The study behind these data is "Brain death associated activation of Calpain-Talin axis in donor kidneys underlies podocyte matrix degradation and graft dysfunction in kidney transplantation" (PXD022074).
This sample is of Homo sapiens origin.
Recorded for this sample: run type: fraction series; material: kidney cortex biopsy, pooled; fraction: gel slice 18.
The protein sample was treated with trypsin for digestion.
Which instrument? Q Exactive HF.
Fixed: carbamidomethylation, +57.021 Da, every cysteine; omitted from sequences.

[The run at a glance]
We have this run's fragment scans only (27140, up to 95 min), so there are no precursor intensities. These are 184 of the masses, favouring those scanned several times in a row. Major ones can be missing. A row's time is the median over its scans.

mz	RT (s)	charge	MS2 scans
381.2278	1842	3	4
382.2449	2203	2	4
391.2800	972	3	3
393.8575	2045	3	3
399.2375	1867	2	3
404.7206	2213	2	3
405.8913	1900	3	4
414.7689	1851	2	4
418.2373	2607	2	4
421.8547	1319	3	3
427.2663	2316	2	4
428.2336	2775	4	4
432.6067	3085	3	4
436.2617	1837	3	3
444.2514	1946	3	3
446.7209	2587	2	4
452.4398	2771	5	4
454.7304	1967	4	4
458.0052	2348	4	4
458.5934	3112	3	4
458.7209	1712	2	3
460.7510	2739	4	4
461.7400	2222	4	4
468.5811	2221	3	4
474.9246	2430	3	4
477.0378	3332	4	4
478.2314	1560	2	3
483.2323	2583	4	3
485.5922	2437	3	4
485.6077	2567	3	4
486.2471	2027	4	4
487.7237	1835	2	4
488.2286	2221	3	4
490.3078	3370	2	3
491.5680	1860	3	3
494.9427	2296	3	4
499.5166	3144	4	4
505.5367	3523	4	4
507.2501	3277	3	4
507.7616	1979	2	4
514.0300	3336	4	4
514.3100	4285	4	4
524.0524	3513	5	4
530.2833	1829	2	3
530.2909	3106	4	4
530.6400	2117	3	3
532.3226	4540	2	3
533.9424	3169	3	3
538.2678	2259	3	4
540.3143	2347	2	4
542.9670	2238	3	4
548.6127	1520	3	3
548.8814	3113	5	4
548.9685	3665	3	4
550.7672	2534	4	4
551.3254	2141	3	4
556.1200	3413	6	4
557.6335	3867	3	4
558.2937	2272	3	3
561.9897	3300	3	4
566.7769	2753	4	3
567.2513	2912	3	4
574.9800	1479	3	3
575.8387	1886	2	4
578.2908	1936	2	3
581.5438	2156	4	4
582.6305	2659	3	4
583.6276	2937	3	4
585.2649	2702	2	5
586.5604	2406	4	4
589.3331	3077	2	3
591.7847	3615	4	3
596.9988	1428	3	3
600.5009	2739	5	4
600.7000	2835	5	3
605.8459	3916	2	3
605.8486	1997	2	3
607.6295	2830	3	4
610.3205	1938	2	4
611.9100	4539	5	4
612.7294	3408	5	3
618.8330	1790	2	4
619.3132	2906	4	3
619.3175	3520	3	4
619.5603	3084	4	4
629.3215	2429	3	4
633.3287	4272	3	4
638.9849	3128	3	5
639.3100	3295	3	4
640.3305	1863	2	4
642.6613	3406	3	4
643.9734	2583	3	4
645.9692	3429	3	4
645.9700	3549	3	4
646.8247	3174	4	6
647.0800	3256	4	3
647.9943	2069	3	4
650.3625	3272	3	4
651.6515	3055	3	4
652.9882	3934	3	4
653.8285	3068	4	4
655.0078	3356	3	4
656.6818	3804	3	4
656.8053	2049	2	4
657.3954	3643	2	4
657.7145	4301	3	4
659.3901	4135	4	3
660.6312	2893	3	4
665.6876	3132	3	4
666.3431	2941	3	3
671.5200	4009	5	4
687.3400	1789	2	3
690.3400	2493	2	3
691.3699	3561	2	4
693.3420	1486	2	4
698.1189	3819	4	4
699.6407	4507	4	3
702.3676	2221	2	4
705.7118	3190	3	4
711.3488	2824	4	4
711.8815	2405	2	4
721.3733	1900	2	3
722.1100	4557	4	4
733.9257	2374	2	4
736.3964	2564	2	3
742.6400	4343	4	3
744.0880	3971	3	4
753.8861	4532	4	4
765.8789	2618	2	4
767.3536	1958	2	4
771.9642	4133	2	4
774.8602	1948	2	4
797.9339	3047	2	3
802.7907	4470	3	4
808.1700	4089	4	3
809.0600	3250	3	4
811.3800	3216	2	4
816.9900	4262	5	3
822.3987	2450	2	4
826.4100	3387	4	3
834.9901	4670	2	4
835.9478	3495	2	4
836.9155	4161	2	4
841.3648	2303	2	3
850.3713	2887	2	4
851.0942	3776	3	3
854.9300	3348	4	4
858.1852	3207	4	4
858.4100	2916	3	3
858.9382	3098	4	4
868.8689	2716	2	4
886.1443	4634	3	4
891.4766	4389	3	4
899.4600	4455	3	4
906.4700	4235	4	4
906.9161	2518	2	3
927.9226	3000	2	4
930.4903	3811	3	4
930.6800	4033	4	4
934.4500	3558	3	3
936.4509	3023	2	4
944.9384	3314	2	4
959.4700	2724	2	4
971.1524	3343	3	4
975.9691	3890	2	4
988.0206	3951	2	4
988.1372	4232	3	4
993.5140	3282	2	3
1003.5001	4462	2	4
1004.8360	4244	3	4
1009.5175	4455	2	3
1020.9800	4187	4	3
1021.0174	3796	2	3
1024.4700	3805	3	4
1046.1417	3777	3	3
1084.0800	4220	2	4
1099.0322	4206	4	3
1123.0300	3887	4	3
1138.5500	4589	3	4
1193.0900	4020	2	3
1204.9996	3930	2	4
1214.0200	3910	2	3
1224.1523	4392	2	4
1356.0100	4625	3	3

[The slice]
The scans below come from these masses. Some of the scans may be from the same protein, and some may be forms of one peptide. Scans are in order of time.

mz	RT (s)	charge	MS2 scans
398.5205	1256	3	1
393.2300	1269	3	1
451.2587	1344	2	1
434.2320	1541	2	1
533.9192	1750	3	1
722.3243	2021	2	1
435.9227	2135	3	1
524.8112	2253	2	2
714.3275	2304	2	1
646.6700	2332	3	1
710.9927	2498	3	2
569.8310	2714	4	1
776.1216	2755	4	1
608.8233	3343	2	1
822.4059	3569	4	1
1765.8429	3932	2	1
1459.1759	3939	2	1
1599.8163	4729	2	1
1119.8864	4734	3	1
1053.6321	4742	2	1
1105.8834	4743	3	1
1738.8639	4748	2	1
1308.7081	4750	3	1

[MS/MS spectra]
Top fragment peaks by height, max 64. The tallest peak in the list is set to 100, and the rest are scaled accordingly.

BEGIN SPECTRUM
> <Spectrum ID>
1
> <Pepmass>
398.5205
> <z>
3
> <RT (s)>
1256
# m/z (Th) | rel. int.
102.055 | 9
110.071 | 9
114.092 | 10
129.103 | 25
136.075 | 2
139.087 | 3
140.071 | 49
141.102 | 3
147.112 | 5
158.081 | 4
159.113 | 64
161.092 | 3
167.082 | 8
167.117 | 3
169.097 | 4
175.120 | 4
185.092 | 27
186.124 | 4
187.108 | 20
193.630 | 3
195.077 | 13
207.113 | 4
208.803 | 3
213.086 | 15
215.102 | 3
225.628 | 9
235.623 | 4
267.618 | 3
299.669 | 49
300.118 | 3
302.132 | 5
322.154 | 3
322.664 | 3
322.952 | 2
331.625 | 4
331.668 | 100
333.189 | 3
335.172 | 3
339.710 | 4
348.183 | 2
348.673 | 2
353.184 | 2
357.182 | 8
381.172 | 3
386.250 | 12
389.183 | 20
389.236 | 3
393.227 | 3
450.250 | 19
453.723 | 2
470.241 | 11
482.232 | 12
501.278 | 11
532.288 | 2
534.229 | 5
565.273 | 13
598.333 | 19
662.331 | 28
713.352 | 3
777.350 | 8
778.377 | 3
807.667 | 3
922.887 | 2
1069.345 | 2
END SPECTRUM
Matched peaks:
147.112 → y1
450.250 → y3
225.628 → y3++
565.273 → y4
662.331 → y5
331.668 → y5++
777.350 → y6
389.183 → y6++
482.232 → y8++
129.103 → y1-H2O
386.250 → y3-CH4SO
193.630 → y3-CH4SO++
501.278 → y4-CH4SO
598.333 → y5-CH4SO
299.669 → y5-CH4SO++
322.664 → y5-H2O++
357.182 → y6-CH4SO++
213.086 → b2-H2O
300.118 → b3-H2O
102.055 → a1
Sequences that fit: {"ETSVDPDM(ox)RK": "99%"}
Source protein: Sepiapterin reductase (SPR, P35270)

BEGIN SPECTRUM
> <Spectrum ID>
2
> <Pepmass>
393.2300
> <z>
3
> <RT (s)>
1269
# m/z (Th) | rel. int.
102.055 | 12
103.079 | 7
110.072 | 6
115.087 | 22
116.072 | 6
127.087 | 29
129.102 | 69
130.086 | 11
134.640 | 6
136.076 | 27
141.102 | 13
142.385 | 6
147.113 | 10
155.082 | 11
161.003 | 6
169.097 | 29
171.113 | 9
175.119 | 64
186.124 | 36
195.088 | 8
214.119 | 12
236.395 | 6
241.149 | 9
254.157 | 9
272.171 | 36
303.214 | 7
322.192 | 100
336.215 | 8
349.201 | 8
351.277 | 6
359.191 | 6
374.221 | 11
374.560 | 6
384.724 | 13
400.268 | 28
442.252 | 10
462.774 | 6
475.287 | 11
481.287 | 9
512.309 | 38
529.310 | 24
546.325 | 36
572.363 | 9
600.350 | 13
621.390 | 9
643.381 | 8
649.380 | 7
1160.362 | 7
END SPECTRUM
Matched peaks:
175.119 → y1
272.171 → y2
400.268 → y3
529.310 → y4
600.350 → y5
349.201 → y6++
384.724 → y7++
462.774 → y8++
512.309 → y9++
155.082 → b2
481.287 → b5
241.149 → b5++
649.380 → b7
127.087 → a2
102.055 → imm(E)
Sequences that fit: {"GPVRAPAEKPR": "99%"}
Source protein: GTP cyclohydrolase 1 (GCH1, P30793)

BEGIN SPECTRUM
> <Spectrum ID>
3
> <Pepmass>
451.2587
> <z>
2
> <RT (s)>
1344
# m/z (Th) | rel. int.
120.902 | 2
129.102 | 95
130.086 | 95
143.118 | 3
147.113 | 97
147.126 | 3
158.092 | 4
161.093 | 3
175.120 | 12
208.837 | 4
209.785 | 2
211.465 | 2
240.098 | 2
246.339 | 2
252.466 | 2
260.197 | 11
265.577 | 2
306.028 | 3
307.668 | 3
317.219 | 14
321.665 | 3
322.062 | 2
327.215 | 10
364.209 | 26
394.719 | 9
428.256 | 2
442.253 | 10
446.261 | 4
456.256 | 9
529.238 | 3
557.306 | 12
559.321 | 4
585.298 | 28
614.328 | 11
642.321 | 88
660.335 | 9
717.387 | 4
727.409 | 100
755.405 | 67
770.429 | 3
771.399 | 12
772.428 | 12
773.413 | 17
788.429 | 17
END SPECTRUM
Matched peaks:
147.113 → y1
260.197 → y2
317.219 → y3
446.261 → y4
788.429 → y7
394.719 → y7++
327.215 → b3
456.256 → b4
585.298 → b5
642.321 → b6
321.665 → b6++
755.405 → b7
129.102 → y1-H2O
130.086 → y1-NH3
771.399 → y7-NH3
143.118 → a2
557.306 → a5
614.328 → a6
727.409 → a7
442.253 → prec-H2O++
Sequences that fit: {"IGREEGLK": "99%"}
Source protein: Kidney mitochondrial carrier protein 1 (SLC25A30, Q5SVS4)

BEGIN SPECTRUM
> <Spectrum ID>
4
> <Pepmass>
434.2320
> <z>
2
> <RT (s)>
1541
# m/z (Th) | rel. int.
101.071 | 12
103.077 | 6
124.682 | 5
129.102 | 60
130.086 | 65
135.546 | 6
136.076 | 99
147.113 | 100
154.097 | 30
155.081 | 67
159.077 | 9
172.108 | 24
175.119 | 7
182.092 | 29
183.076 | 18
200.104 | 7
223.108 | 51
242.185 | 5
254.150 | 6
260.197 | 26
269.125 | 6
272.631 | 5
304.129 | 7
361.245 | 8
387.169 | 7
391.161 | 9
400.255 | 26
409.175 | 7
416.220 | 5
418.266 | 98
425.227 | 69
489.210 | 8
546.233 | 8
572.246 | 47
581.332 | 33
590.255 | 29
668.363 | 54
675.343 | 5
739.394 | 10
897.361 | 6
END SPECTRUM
Matched peaks:
147.113 → y1
260.197 → y2
361.245 → y3
418.266 → y4
581.332 → y5
668.363 → y6
739.394 → y7
200.104 → b2
129.102 → y1-H2O
130.086 → y1-NH3
242.185 → y2-H2O
400.255 → y4-H2O
182.092 → b2-H2O
183.076 → b2-NH3
269.125 → b3-H2O
489.210 → b5-H2O
590.255 → b6-H2O
101.071 → a1
172.108 → a2
425.227 → prec-H2O++
159.077 → int(AS)
409.175 → int(SYGT)
136.076 → imm(Y)
Sequences that fit: {"QASYGTIK": "99%"}
Source protein: Kidney mitochondrial carrier protein 1 (SLC25A30, Q5SVS4) (or a close relative)

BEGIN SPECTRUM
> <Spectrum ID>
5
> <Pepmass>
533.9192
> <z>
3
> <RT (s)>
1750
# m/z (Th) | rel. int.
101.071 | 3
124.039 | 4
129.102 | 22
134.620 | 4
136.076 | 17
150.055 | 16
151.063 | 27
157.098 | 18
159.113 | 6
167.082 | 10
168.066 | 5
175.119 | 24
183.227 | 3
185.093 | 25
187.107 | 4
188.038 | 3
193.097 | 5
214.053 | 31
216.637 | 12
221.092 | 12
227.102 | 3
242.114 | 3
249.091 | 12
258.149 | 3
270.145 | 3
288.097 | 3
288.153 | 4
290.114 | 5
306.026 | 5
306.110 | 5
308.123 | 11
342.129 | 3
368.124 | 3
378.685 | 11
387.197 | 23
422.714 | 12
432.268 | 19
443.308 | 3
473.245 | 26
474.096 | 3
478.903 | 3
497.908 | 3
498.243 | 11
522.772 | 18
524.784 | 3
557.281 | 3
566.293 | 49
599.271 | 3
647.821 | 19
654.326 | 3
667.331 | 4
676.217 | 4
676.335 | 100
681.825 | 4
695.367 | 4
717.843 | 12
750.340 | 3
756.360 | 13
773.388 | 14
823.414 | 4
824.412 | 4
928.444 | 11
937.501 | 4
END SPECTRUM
Matched peaks:
175.119 → y1
432.268 → y3
216.637 → y3++
676.335 → y5
773.388 → y6
387.197 → y6++
422.714 → y7++
473.245 → y8++
522.772 → y9++
566.293 → y10++
647.821 → y11++
249.091 → b2
306.110 → b3
756.360 → y6-NH3
378.685 → y6-NH3++
928.444 → y8-NH3
557.281 → y10-H2O++
667.331 → y12-H2O++
185.093 → b2-CH4SO
242.114 → b3-CH4SO
288.097 → b3-H2O
221.092 → a2
159.113 → int(SV-CO)
187.107 → int(SV)
227.102 → int(PE)
270.145 → int(TAP)
288.153 → int(SVT)
290.114 → int(GYS-H2O)
308.123 → int(GYS)
342.129 → int(PED)
368.124 → int(M(ox)GY)
136.076 → imm(Y)
Sequences that fit: {"TM(ox)GYSVTAPEDTRR": "99%"}
Source protein: Phosphomannomutase 2 (PMM2, O15305)

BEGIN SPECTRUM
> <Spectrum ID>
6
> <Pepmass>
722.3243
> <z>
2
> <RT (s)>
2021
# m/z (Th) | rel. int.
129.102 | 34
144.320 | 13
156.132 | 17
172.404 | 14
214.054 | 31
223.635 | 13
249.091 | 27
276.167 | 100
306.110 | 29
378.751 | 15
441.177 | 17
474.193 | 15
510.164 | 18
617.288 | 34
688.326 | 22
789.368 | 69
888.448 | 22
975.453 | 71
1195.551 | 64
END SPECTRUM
Relative to scan 5, the neutral mass is about 156.10 Da lighter. Recurring here: scan 5's b2 and b3. Moved by the same mass: scan 5's y3 to 276.167 (y2 here), y6 to 617.288 (y5 here).
Matched peaks:
276.167 → y2
617.288 → y5
688.326 → y6
789.368 → y7
888.448 → y8
1195.551 → y11
249.091 → b2
306.110 → b3
Sequences that fit: {"TM(ox)GYSVTAPEDTR": "99%"}
Source protein: Phosphomannomutase 2 (PMM2, O15305)

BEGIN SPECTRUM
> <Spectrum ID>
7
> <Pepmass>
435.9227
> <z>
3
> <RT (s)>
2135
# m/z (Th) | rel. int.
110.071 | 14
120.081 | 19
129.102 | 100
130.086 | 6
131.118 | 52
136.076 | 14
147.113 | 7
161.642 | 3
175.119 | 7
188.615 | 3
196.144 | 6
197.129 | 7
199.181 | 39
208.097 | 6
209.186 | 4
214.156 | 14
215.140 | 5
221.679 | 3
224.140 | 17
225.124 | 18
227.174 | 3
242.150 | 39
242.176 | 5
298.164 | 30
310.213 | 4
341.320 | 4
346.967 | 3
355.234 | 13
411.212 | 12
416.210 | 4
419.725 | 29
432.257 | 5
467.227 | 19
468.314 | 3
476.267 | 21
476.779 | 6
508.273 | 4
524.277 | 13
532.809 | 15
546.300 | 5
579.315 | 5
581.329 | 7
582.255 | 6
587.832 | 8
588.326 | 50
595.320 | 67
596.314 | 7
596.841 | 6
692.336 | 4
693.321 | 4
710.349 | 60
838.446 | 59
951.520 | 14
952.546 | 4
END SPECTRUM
Matched peaks:
147.113 → y1
432.257 → y3
595.320 → y4
298.164 → y4++
710.349 → y5
838.446 → y6
419.725 → y6++
951.520 → y7
476.267 → y7++
532.809 → y8++
596.841 → y9++
242.150 → b2
355.234 → b3
468.314 → b4
129.102 → y1-H2O
130.086 → y1-NH3
692.336 → y5-H2O
693.321 → y5-NH3
411.212 → y6-NH3++
587.832 → y9-H2O++
588.326 → y9-NH3++
224.140 → b2-H2O
225.124 → b2-NH3
214.156 → a2
199.181 → int(LI-CO)
227.174 → int(LI)
136.076 → imm(Y)
Sequences that fit: {"LQLIKDYREK": "99%"}
Source protein: 14-3-3 protein theta (YWHAQ, P27348)

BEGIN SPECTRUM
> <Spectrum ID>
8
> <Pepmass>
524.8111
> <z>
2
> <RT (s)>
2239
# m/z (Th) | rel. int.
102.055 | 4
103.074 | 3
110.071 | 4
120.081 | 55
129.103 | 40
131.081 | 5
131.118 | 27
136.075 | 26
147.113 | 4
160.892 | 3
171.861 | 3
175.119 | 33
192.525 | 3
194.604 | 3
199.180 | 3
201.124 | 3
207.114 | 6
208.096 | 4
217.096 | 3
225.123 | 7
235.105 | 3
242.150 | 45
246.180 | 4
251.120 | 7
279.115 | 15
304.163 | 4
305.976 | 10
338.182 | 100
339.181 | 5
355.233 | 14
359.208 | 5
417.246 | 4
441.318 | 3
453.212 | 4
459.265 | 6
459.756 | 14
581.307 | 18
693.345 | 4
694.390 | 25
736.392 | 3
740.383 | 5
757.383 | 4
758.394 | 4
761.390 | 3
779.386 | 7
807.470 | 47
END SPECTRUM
Against scan 7, this peptide measures about 257.14 Da lighter. The peaks in common include scan 7's b2 and b3. Shifted by that mass: that scan's y3 to 175.119 (y1 here), y4 to 338.182 (y2 here), y5 to 453.212 (y3 here), y6 to 581.307 (y4 here), y7 to 694.390 (y5 here).
Matched peaks:
175.119 → y1
338.182 → y2
453.212 → y3
581.307 → y4
694.390 → y5
807.470 → y6
242.150 → b2
355.233 → b3
339.181 → y5-NH3++
459.265 → y7-H2O++
459.756 → y7-NH3++
225.123 → b2-NH3
136.075 → imm(Y)
Sequences that fit: {"LQLIKDYR": "99%"}
Source protein: 14-3-3 protein theta (YWHAQ, P27348)

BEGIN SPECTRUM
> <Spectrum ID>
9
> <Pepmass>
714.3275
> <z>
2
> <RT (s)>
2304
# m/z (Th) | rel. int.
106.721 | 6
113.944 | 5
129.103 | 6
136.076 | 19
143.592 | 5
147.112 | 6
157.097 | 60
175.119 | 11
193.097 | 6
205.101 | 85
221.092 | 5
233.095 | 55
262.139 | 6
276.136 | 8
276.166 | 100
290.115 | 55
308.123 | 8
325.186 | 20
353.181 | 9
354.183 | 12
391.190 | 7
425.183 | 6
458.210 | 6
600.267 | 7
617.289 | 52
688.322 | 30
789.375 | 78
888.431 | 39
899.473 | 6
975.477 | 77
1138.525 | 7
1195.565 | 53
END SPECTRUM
Relative to scan 6, this peptide measures about 15.99 Da lighter. The peaks in common include that scan's y2, y5, y6, y7, y8 and y11. Shifted by that mass: that scan's b2 to 233.095, b3 to 290.115.
Matched peaks:
175.119 → y1
276.166 → y2
391.190 → y3
617.289 → y5
688.322 → y6
789.375 → y7
888.431 → y8
975.477 → y9
1138.525 → y10
1195.565 → y11
233.095 → b2
290.115 → b3
600.267 → y5-NH3
205.101 → a2
193.097 → int(GY-CO)
221.092 → int(GY)
308.123 → int(GYS)
136.076 → imm(Y)
Sequences that fit: {"TMGYSVTAPEDTR": "99%"}
Source protein: Phosphomannomutase 2 (PMM2, O15305)

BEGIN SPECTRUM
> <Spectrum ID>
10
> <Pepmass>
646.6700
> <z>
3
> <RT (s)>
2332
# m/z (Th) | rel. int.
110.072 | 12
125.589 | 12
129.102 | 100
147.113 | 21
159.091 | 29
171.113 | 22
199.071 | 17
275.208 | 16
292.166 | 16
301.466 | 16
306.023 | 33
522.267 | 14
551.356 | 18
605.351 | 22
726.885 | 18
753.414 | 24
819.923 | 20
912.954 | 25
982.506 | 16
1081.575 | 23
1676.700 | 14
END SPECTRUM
Matched peaks:
147.113 → y1
275.208 → y2
551.356 → y4
753.414 → y6
982.506 → y8
1081.575 → y9
605.351 → y10++
726.885 → y12++
819.923 → y13++
912.954 → y15++
171.113 → b2
129.102 → y1-H2O
292.166 → int(YK)
159.091 → imm(W)
Sequences that fit: {"LGEWNEKVTQSDLYKK": "99%"}
Source protein: Tumor protein D54 (TPD52L2, O43399)

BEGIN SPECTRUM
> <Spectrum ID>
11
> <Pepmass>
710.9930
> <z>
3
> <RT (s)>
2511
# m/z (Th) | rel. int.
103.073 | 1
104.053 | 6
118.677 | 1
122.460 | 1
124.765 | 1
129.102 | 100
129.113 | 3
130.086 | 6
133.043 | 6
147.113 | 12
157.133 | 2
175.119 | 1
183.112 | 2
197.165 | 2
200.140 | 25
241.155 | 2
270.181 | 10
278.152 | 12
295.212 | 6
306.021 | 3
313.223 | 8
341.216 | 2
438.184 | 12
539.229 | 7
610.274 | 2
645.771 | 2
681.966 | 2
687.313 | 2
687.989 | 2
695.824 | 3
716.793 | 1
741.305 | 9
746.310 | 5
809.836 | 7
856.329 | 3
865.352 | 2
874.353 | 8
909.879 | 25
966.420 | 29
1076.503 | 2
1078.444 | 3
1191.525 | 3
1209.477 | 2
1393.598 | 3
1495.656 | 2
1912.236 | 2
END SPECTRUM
Matched peaks:
147.113 → y1
278.152 → y2
438.184 → y3
539.229 → y4
610.274 → y5
741.305 → y6
856.329 → y7
645.771 → y10++
809.836 → y13++
874.353 → y14++
909.879 → y15++
966.420 → y16++
200.140 → b2
313.223 → b3
695.824 → b12++
129.102 → y1-H2O
130.086 → y1-NH3
865.352 → y14-H2O++
183.112 → b2-NH3
295.212 → b3-H2O
687.313 → b12-NH3++
104.053 → imm(M)
129.113 → imm(R)
133.043 → imm(C(cam))
Sequences that fit: {"AKLAEQAERYDDMATCMK": "99%"}
Source protein: 14-3-3 protein theta (YWHAQ, P27348)

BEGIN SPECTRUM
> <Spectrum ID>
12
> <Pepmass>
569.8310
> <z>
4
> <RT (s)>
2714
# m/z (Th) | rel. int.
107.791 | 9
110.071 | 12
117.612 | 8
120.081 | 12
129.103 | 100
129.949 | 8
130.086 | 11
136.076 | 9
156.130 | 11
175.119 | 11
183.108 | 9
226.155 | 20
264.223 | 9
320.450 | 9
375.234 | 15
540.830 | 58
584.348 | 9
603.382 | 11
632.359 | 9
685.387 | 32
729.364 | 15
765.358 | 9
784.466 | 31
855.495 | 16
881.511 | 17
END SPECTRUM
Matched peaks:
175.119 → y1
375.234 → y3
784.466 → y7
855.495 → y8
540.830 → y10++
685.387 → b7
881.511 → b9
Sequences that fit: {"KTLLGDGPVVTDPKAPNVVVTR": "90%"}
Source protein: Rho GDP-dissociation inhibitor 2 (ARHGDIB, P52566)

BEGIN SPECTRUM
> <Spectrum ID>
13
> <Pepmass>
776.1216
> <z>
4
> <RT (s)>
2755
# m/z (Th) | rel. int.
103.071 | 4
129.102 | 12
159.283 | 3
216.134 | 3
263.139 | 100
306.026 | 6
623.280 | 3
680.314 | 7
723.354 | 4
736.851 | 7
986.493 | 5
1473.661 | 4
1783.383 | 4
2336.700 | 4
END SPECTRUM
Matched peaks:
263.139 → y2
723.354 → y15++
216.134 → b2
986.493 → b9
623.280 → b12++
680.314 → b13++
736.851 → b14++
Sequences that fit: {"SKVVGDREN(deam)GSDNLPSSAGSGDKPLSDPAPF": "55%"}
Source protein: Tumor protein D54 (TPD52L2, O43399), if the peptide is right

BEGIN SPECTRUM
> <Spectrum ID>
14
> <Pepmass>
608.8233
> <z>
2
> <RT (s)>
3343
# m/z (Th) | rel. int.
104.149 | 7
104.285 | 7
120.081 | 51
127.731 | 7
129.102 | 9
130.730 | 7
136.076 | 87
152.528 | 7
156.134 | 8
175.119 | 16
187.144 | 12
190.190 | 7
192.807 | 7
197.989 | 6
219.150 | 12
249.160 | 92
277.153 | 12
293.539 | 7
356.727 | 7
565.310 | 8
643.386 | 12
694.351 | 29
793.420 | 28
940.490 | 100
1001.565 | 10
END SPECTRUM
Matched peaks:
175.119 → y1
565.310 → y4
694.351 → y5
793.420 → y6
940.490 → y7
277.153 → b2
249.160 → a2
120.081 → imm(F)
136.076 → imm(Y)
Sequences that fit: {"YIFVENLYR": "99%"}
Source protein: Thymidine kinase 2, mitochondrial (TK2, O00142)

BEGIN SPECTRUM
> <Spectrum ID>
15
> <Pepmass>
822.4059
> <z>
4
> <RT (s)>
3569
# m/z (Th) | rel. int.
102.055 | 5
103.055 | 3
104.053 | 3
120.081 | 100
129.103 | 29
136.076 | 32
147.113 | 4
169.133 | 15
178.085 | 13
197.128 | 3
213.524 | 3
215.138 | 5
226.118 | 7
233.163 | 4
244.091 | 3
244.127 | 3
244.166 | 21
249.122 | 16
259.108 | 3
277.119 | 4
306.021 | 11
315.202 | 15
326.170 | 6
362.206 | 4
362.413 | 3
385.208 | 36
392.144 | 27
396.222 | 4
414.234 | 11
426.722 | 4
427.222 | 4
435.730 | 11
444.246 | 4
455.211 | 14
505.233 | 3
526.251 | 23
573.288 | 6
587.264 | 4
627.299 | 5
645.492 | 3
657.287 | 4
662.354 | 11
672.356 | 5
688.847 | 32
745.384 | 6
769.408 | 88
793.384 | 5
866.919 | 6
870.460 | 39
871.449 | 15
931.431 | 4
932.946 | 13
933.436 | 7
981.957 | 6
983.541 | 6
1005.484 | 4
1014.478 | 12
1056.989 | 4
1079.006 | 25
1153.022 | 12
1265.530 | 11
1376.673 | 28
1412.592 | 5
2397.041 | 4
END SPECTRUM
Matched peaks:
147.113 → y1
244.166 → y2
315.202 → y3
444.246 → y4
573.288 → y5
672.356 → y6
769.408 → y7
385.208 → y7++
870.460 → y8
435.730 → y8++
983.541 → y9
414.234 → b4
662.354 → b6
793.384 → b7
932.946 → b17++
1014.478 → b18++
1079.006 → b19++
129.103 → y1-H2O
427.222 → y4-NH3
426.722 → y8-H2O++
326.170 → b3-NH3
396.222 → b4-H2O
1005.484 → b18-H2O++
169.133 → int(PV-CO)
197.128 → int(PV)
215.138 → int(LT)
249.122 → int(TF)
259.108 → int(EF-H2O)
277.119 → int(EF)
362.206 → int(FLT)
455.211 → int(PVEE)
526.251 → int(PVEEA)
102.055 → imm(E)
104.053 → imm(M)
120.081 → imm(F)
136.076 → imm(Y)
Sequences that fit: {"VDKATFMVGSYGPRPEEYEFLTPVEEAPK": "99%"}
Source protein: Rho GDP-dissociation inhibitor 2 (ARHGDIB, P52566)

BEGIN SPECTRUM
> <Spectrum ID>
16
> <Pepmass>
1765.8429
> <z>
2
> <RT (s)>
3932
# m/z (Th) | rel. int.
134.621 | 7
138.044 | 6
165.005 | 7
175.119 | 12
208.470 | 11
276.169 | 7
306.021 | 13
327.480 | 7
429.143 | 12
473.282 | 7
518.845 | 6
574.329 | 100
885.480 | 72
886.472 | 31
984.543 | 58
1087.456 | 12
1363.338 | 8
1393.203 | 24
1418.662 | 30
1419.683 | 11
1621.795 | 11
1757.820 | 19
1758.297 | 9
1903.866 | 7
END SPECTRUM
Matched peaks:
175.119 → y1
473.282 → y5
574.329 → y6
885.480 → y9
984.543 → y10
1621.795 → y32++
429.143 → b4-H2O
Sequences that fit: {"(ac)-MDSAGQDINLNSPNKGLLSDSMTDVPVDTGVAAR": "60%"}
Source protein: Tumor protein D54 (TPD52L2, O43399), if the peptide is right

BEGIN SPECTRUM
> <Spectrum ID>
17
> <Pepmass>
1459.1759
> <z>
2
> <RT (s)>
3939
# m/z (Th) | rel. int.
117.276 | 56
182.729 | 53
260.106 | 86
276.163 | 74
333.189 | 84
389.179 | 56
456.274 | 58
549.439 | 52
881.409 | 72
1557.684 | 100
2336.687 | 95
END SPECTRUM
Matched peaks:
276.163 → y2
333.189 → y3
881.409 → y7
1557.684 → y13
260.106 → b2
Sequences that fit: {"MQAQSNTIQGGMIGNFMNIYQQEGTR": "60%"}
Source protein: Kidney mitochondrial carrier protein 1 (SLC25A30, Q5SVS4), if the peptide is right

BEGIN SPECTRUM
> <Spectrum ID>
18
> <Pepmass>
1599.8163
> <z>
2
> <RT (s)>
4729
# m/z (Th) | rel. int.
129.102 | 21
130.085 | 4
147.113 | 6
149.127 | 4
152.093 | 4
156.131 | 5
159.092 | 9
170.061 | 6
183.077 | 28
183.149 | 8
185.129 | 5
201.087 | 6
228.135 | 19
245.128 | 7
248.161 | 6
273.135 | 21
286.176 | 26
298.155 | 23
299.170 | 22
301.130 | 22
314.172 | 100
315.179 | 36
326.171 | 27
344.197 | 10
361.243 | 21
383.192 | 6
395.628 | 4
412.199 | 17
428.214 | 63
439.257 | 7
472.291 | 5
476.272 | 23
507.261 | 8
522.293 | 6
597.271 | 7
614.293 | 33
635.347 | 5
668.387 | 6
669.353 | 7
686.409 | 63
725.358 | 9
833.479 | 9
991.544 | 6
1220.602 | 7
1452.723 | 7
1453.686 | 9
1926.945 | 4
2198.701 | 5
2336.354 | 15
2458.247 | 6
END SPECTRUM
Matched peaks:
147.113 → y1
248.161 → y2
361.243 → y3
476.272 → y4
686.409 → y6
833.479 → y7
991.544 → y9
1452.723 → y13
201.087 → b2
314.172 → b3
428.214 → b4
614.293 → b5
129.102 → y1-H2O
130.085 → y1-NH3
1220.602 → y23-NH3++
183.077 → b2-H2O
597.271 → b5-NH3
725.358 → b6-NH3
286.176 → a3
185.129 → int(AL)
228.135 → int(LN)
245.128 → int(PF)
273.135 → int(NW-CO)
299.170 → int(ALN)
301.130 → int(NW)
315.179 → int(WK)
326.171 → int(PID)
344.197 → int(PFV)
439.257 → int(PIDL)
472.291 → int(KPFV)
507.261 → int(PFVY)
159.092 → imm(W)
Sequences that fit: {"(ac)-SALNWKPFVYGGLASITAECGTFPIDLTK": "90%"}
Source protein: Kidney mitochondrial carrier protein 1 (SLC25A30, Q5SVS4)

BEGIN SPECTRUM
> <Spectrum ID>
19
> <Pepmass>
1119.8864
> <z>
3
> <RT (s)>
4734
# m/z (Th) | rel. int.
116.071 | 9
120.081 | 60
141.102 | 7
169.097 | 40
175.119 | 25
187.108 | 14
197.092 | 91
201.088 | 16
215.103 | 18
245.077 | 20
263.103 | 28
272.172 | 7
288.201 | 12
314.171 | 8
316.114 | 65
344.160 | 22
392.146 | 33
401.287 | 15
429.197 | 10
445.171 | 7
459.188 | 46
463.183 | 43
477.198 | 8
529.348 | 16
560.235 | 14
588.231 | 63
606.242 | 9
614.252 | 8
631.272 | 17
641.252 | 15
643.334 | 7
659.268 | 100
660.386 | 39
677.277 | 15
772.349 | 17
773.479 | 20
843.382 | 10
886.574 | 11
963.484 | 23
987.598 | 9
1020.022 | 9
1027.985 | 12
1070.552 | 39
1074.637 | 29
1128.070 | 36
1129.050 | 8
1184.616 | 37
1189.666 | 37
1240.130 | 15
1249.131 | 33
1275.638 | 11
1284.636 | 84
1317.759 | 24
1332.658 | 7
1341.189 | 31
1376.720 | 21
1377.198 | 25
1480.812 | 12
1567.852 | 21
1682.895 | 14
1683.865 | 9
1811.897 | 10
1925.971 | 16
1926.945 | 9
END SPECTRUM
Matched peaks:
175.119 → y1
288.201 → y2
401.287 → y3
529.348 → y4
660.386 → y5
773.479 → y6
987.598 → y8
1074.637 → y9
1189.666 → y10
1317.759 → y11
1480.812 → y12
1567.852 → y13
1682.895 → y14
1811.897 → y15
1925.971 → y16
963.484 → y16++
1020.022 → y17++
1070.552 → y18++
1128.070 → y19++
1184.616 → y20++
1249.131 → y21++
1284.636 → y22++
1341.189 → y23++
1376.720 → y24++
215.103 → b2
477.198 → b4
606.242 → b5
677.277 → b6
1240.130 → y21-H2O++
1275.638 → y22-H2O++
1332.658 → y23-NH3++
197.092 → b2-H2O
344.160 → b3-H2O
459.188 → b4-H2O
588.231 → b5-H2O
659.268 → b6-H2O
772.349 → b7-H2O
843.382 → b8-H2O
116.071 → a1
187.108 → a2
201.088 → int(EA)
245.077 → int(DE)
263.103 → int(FD)
314.171 → int(EAI)
316.114 → int(DEA)
392.146 → int(FDE)
429.197 → int(DEAI)
463.183 → int(AFDE)
120.081 → imm(F)
Sequences that fit: {"(ac)-TAFDEAIAELDTLNEDSYKDSTLIMQLLR": "55%"}
Source protein: 14-3-3 protein theta (YWHAQ, P27348), if the peptide is right

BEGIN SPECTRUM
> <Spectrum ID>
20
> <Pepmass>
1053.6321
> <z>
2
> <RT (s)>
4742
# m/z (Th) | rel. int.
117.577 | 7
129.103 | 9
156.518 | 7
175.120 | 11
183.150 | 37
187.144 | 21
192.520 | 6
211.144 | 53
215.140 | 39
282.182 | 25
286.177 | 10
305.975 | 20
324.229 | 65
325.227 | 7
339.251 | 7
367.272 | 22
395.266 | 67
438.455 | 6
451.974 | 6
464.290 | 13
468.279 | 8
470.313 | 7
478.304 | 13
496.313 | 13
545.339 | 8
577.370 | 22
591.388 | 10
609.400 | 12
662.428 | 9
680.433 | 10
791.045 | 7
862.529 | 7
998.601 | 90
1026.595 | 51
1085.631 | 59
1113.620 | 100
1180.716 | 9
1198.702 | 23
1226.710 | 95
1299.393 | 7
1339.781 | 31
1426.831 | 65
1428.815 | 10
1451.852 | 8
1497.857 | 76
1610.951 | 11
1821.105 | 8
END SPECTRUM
Matched peaks:
175.120 → y1
545.339 → y5
998.601 → y10
1113.620 → y11
1226.710 → y12
1339.781 → y13
1426.831 → y14
1497.857 → y15
1610.951 → y16
862.529 → y17++
1821.105 → y18
215.140 → b2
286.177 → b3
496.313 → b5
609.400 → b6
680.433 → b7
478.304 → b5-H2O
591.388 → b6-H2O
662.428 → b7-H2O
187.144 → a2
183.150 → int(PL-CO)
211.144 → int(PL)
282.182 → int(LAP)
324.229 → int(PLL)
395.266 → int(LAPL)
Sequences that fit: {"TLAPLLASLLS(fo)PGSVLVLSAR": "40%", "TLAPLLASLLSPGS(fo)VLVLSAR": "40%"}
The site of the modification is ambiguous.
Source protein: Sepiapterin reductase (SPR, P35270), if the peptide is right

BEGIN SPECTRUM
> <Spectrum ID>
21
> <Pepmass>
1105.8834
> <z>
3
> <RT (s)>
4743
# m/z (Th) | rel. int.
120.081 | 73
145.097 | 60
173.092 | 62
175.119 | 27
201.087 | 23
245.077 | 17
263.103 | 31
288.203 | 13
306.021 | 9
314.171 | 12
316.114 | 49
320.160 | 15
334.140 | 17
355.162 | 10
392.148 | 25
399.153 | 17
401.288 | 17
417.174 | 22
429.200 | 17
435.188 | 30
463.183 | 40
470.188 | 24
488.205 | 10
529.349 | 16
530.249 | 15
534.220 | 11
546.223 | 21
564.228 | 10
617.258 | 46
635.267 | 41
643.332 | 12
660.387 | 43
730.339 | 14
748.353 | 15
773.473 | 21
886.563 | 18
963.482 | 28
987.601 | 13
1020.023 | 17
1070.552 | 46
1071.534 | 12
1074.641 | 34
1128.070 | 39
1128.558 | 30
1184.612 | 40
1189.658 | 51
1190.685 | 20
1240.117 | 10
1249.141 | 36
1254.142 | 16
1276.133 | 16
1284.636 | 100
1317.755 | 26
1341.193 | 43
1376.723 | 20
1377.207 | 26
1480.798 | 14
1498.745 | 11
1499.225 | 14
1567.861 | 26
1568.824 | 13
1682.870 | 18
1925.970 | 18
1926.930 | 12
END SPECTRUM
Matched peaks:
175.119 → y1
288.203 → y2
401.288 → y3
529.349 → y4
660.387 → y5
773.473 → y6
886.563 → y7
987.601 → y8
1074.641 → y9
1189.658 → y10
1317.755 → y11
1480.798 → y12
1567.861 → y13
1682.870 → y14
1925.970 → y16
963.482 → y16++
1020.023 → y17++
1070.552 → y18++
1128.070 → y19++
1184.612 → y20++
1249.141 → y21++
1284.636 → y22++
1341.193 → y23++
1376.723 → y24++
1498.745 → y26++
173.092 → b2
320.160 → b3
435.188 → b4
564.228 → b5
635.267 → b6
748.353 → b7
1240.117 → y21-H2O++
1276.133 → y22-NH3++
417.174 → b4-H2O
546.223 → b5-H2O
617.258 → b6-H2O
730.339 → b7-H2O
145.097 → a2
201.087 → int(EA)
245.077 → int(DE)
263.103 → int(FD)
314.171 → int(EAI)
316.114 → int(DEA)
334.140 → int(AFD)
392.148 → int(FDE)
429.200 → int(DEAI)
463.183 → int(AFDE)
120.081 → imm(F)
Sequences that fit: {"TAFDEAIAELDTLNEDSYKDSTLIMQLLR": "99%"}
Source protein: 14-3-3 protein theta (YWHAQ, P27348)

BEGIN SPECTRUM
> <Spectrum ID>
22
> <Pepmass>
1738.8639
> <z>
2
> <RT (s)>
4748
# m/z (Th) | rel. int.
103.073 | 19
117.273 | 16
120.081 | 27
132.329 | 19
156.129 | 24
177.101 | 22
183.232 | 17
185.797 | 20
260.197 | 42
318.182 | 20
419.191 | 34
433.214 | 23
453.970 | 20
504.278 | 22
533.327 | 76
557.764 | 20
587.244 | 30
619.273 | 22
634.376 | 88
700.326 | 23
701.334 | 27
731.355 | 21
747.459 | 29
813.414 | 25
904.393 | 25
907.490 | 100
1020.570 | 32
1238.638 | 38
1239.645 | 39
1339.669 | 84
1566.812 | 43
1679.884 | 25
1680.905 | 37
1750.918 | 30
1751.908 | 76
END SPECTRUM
Matched peaks:
260.197 → y2
533.327 → y5
634.376 → y6
747.459 → y7
907.490 → y8
1020.570 → y9
1238.638 → y11
1339.669 → y12
1566.812 → y14
1679.884 → y15
1750.918 → y16
419.191 → b4
904.393 → b9-H2O
177.101 → a2
120.081 → imm(F)
1239.645 → y11 isotope
Sequences that fit: {"GFVDLSDSTQVNNYWALNLTSMLCLTSSVLK": "90%"}
Source protein: Sepiapterin reductase (SPR, P35270)

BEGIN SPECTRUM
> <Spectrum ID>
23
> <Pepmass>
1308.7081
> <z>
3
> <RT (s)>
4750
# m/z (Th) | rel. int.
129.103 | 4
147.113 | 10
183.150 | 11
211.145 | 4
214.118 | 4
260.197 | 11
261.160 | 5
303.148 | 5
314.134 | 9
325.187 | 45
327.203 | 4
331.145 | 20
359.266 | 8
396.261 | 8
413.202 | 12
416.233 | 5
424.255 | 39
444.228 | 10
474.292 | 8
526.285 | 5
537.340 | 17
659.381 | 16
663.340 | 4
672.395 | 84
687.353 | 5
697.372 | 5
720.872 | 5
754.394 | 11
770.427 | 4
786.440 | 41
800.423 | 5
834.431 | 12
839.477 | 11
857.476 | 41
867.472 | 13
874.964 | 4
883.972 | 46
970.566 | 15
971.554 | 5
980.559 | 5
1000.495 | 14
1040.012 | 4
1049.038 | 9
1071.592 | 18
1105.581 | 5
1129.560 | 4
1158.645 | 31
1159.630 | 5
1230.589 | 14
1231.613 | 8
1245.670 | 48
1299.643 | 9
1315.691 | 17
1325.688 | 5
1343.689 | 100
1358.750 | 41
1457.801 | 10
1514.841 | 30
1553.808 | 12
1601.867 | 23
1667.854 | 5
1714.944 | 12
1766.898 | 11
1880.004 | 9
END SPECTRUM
Matched peaks:
147.113 → y1
260.197 → y2
359.266 → y3
474.292 → y4
672.395 → y6
786.440 → y7
857.476 → y8
970.566 → y9
1071.592 → y10
1158.645 → y11
1245.670 → y12
1358.750 → y13
1457.801 → y14
1514.841 → y15
1601.867 → y16
1714.944 → y17
261.160 → b2
659.381 → b5
1000.495 → b8
1129.560 → b9
1230.589 → b10
1343.689 → b11
720.872 → b12++
1553.808 → b13
1667.854 → b14
834.431 → b14++
1766.898 → b15
883.972 → b15++
1880.004 → b16
1049.038 → b18++
1105.581 → b19++
129.103 → y1-H2O
839.477 → y8-H2O
867.472 → b7-H2O
1325.688 → b11-H2O
663.340 → b11-H2O++
874.964 → b15-H2O++
1040.012 → b18-H2O++
1315.691 → a11
183.150 → int(LP-CO)
211.145 → int(LP)
214.118 → int(NV)
314.134 → int(PTD)
325.187 → int(PIN)
327.203 → int(INV)
331.145 → int(ICG)
413.202 → int(PTDV)
424.255 → int(PINV)
444.228 → int(ICGI)
526.285 → int(PTDVL)
537.340 → int(PINVI)
697.372 → int(PINVIC)
Sequences that fit: {"LFIERPEDETLPINVICGILSGVISSTIANPTDVLK": "99%"}
Source protein: Kidney mitochondrial carrier protein 1 (SLC25A30, Q5SVS4)

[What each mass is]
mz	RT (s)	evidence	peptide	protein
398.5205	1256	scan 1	ETSVDPDM(ox)RK	SPR
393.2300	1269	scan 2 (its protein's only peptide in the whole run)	GPVRAPAEKPR	GCH1 (rests on one peptide)
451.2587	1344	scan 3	IGREEGLK	SLC25A30
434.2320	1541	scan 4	QASYGTIK	SLC25A30 (or a close relative)
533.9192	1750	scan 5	TM(ox)GYSVTAPEDTRR	PMM2
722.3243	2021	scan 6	TM(ox)GYSVTAPEDTR	PMM2
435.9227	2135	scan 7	LQLIKDYREK	YWHAQ
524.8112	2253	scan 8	LQLIKDYR	YWHAQ
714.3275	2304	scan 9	TMGYSVTAPEDTR	PMM2
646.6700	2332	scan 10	LGEWNEKVTQSDLYKK	TPD52L2
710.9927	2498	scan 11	AKLAEQAERYDDMATCMK	YWHAQ
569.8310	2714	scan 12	KTLLGDGPVVTDPKAPNVVVTR	ARHGDIB
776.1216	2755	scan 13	SKVVGDREN(deam)GSDNLPSSAGSGDKPLSDPAPF (uncertain)	TPD52L2, if the peptide is right
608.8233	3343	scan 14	YIFVENLYR	TK2
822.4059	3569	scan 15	VDKATFMVGSYGPRPEEYEFLTPVEEAPK	ARHGDIB
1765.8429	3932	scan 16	(ac)-MDSAGQDINLNSPNKGLLSDSMTDVPVDTGVAAR (uncertain)	TPD52L2, if the peptide is right
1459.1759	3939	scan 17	MQAQSNTIQGGMIGNFMNIYQQEGTR (uncertain)	SLC25A30, if the peptide is right
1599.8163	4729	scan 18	(ac)-SALNWKPFVYGGLASITAECGTFPIDLTK	SLC25A30
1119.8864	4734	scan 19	(ac)-TAFDEAIAELDTLNEDSYKDSTLIMQLLR (uncertain)	YWHAQ, if the peptide is right
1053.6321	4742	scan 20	TLAPLLASLLS(fo)PGSVLVLSAR (only a guess)	SPR, if the peptide is right
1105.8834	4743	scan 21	TAFDEAIAELDTLNEDSYKDSTLIMQLLR	YWHAQ
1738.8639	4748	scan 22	GFVDLSDSTQVNNYWALNLTSMLCLTSSVLK	SPR
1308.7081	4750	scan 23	LFIERPEDETLPINVICGILSGVISSTIANPTDVLK	SLC25A30

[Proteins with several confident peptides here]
- Scans 1 and 22: 2 peptides of Sepiapterin reductase (SPR, P35270). These scans cover residues 110-140 and 211-220 of its 261 residues. Scan 20 may belong here too.
- Scans 3, 4, 18 and 23: 4 peptides of Kidney mitochondrial carrier protein 1 (SLC25A30, Q5SVS4). These scans cover residues 2-30, 59-66, 79-86 and 96-131 of its 291 residues. 1 of the peptides could also come from a close relative. Scan 17 may belong here too.
- Scans 5, 6 and 9: 2 peptides of Phosphomannomutase 2 (PMM2, O15305). These scans cover residues 226-239 of its 246 residues.
- Scans 7, 8, 11 and 21: 4 peptides of 14-3-3 protein theta (YWHAQ, P27348). These scans cover residues 10-27, 76-85 and 194-222 of its 245 residues. Scan 19 may belong here too.
- Scans 12 and 15: 2 peptides of Rho GDP-dissociation inhibitor 2 (ARHGDIB, P52566). These scans cover residues 50-71 and 136-164 of its 201 residues.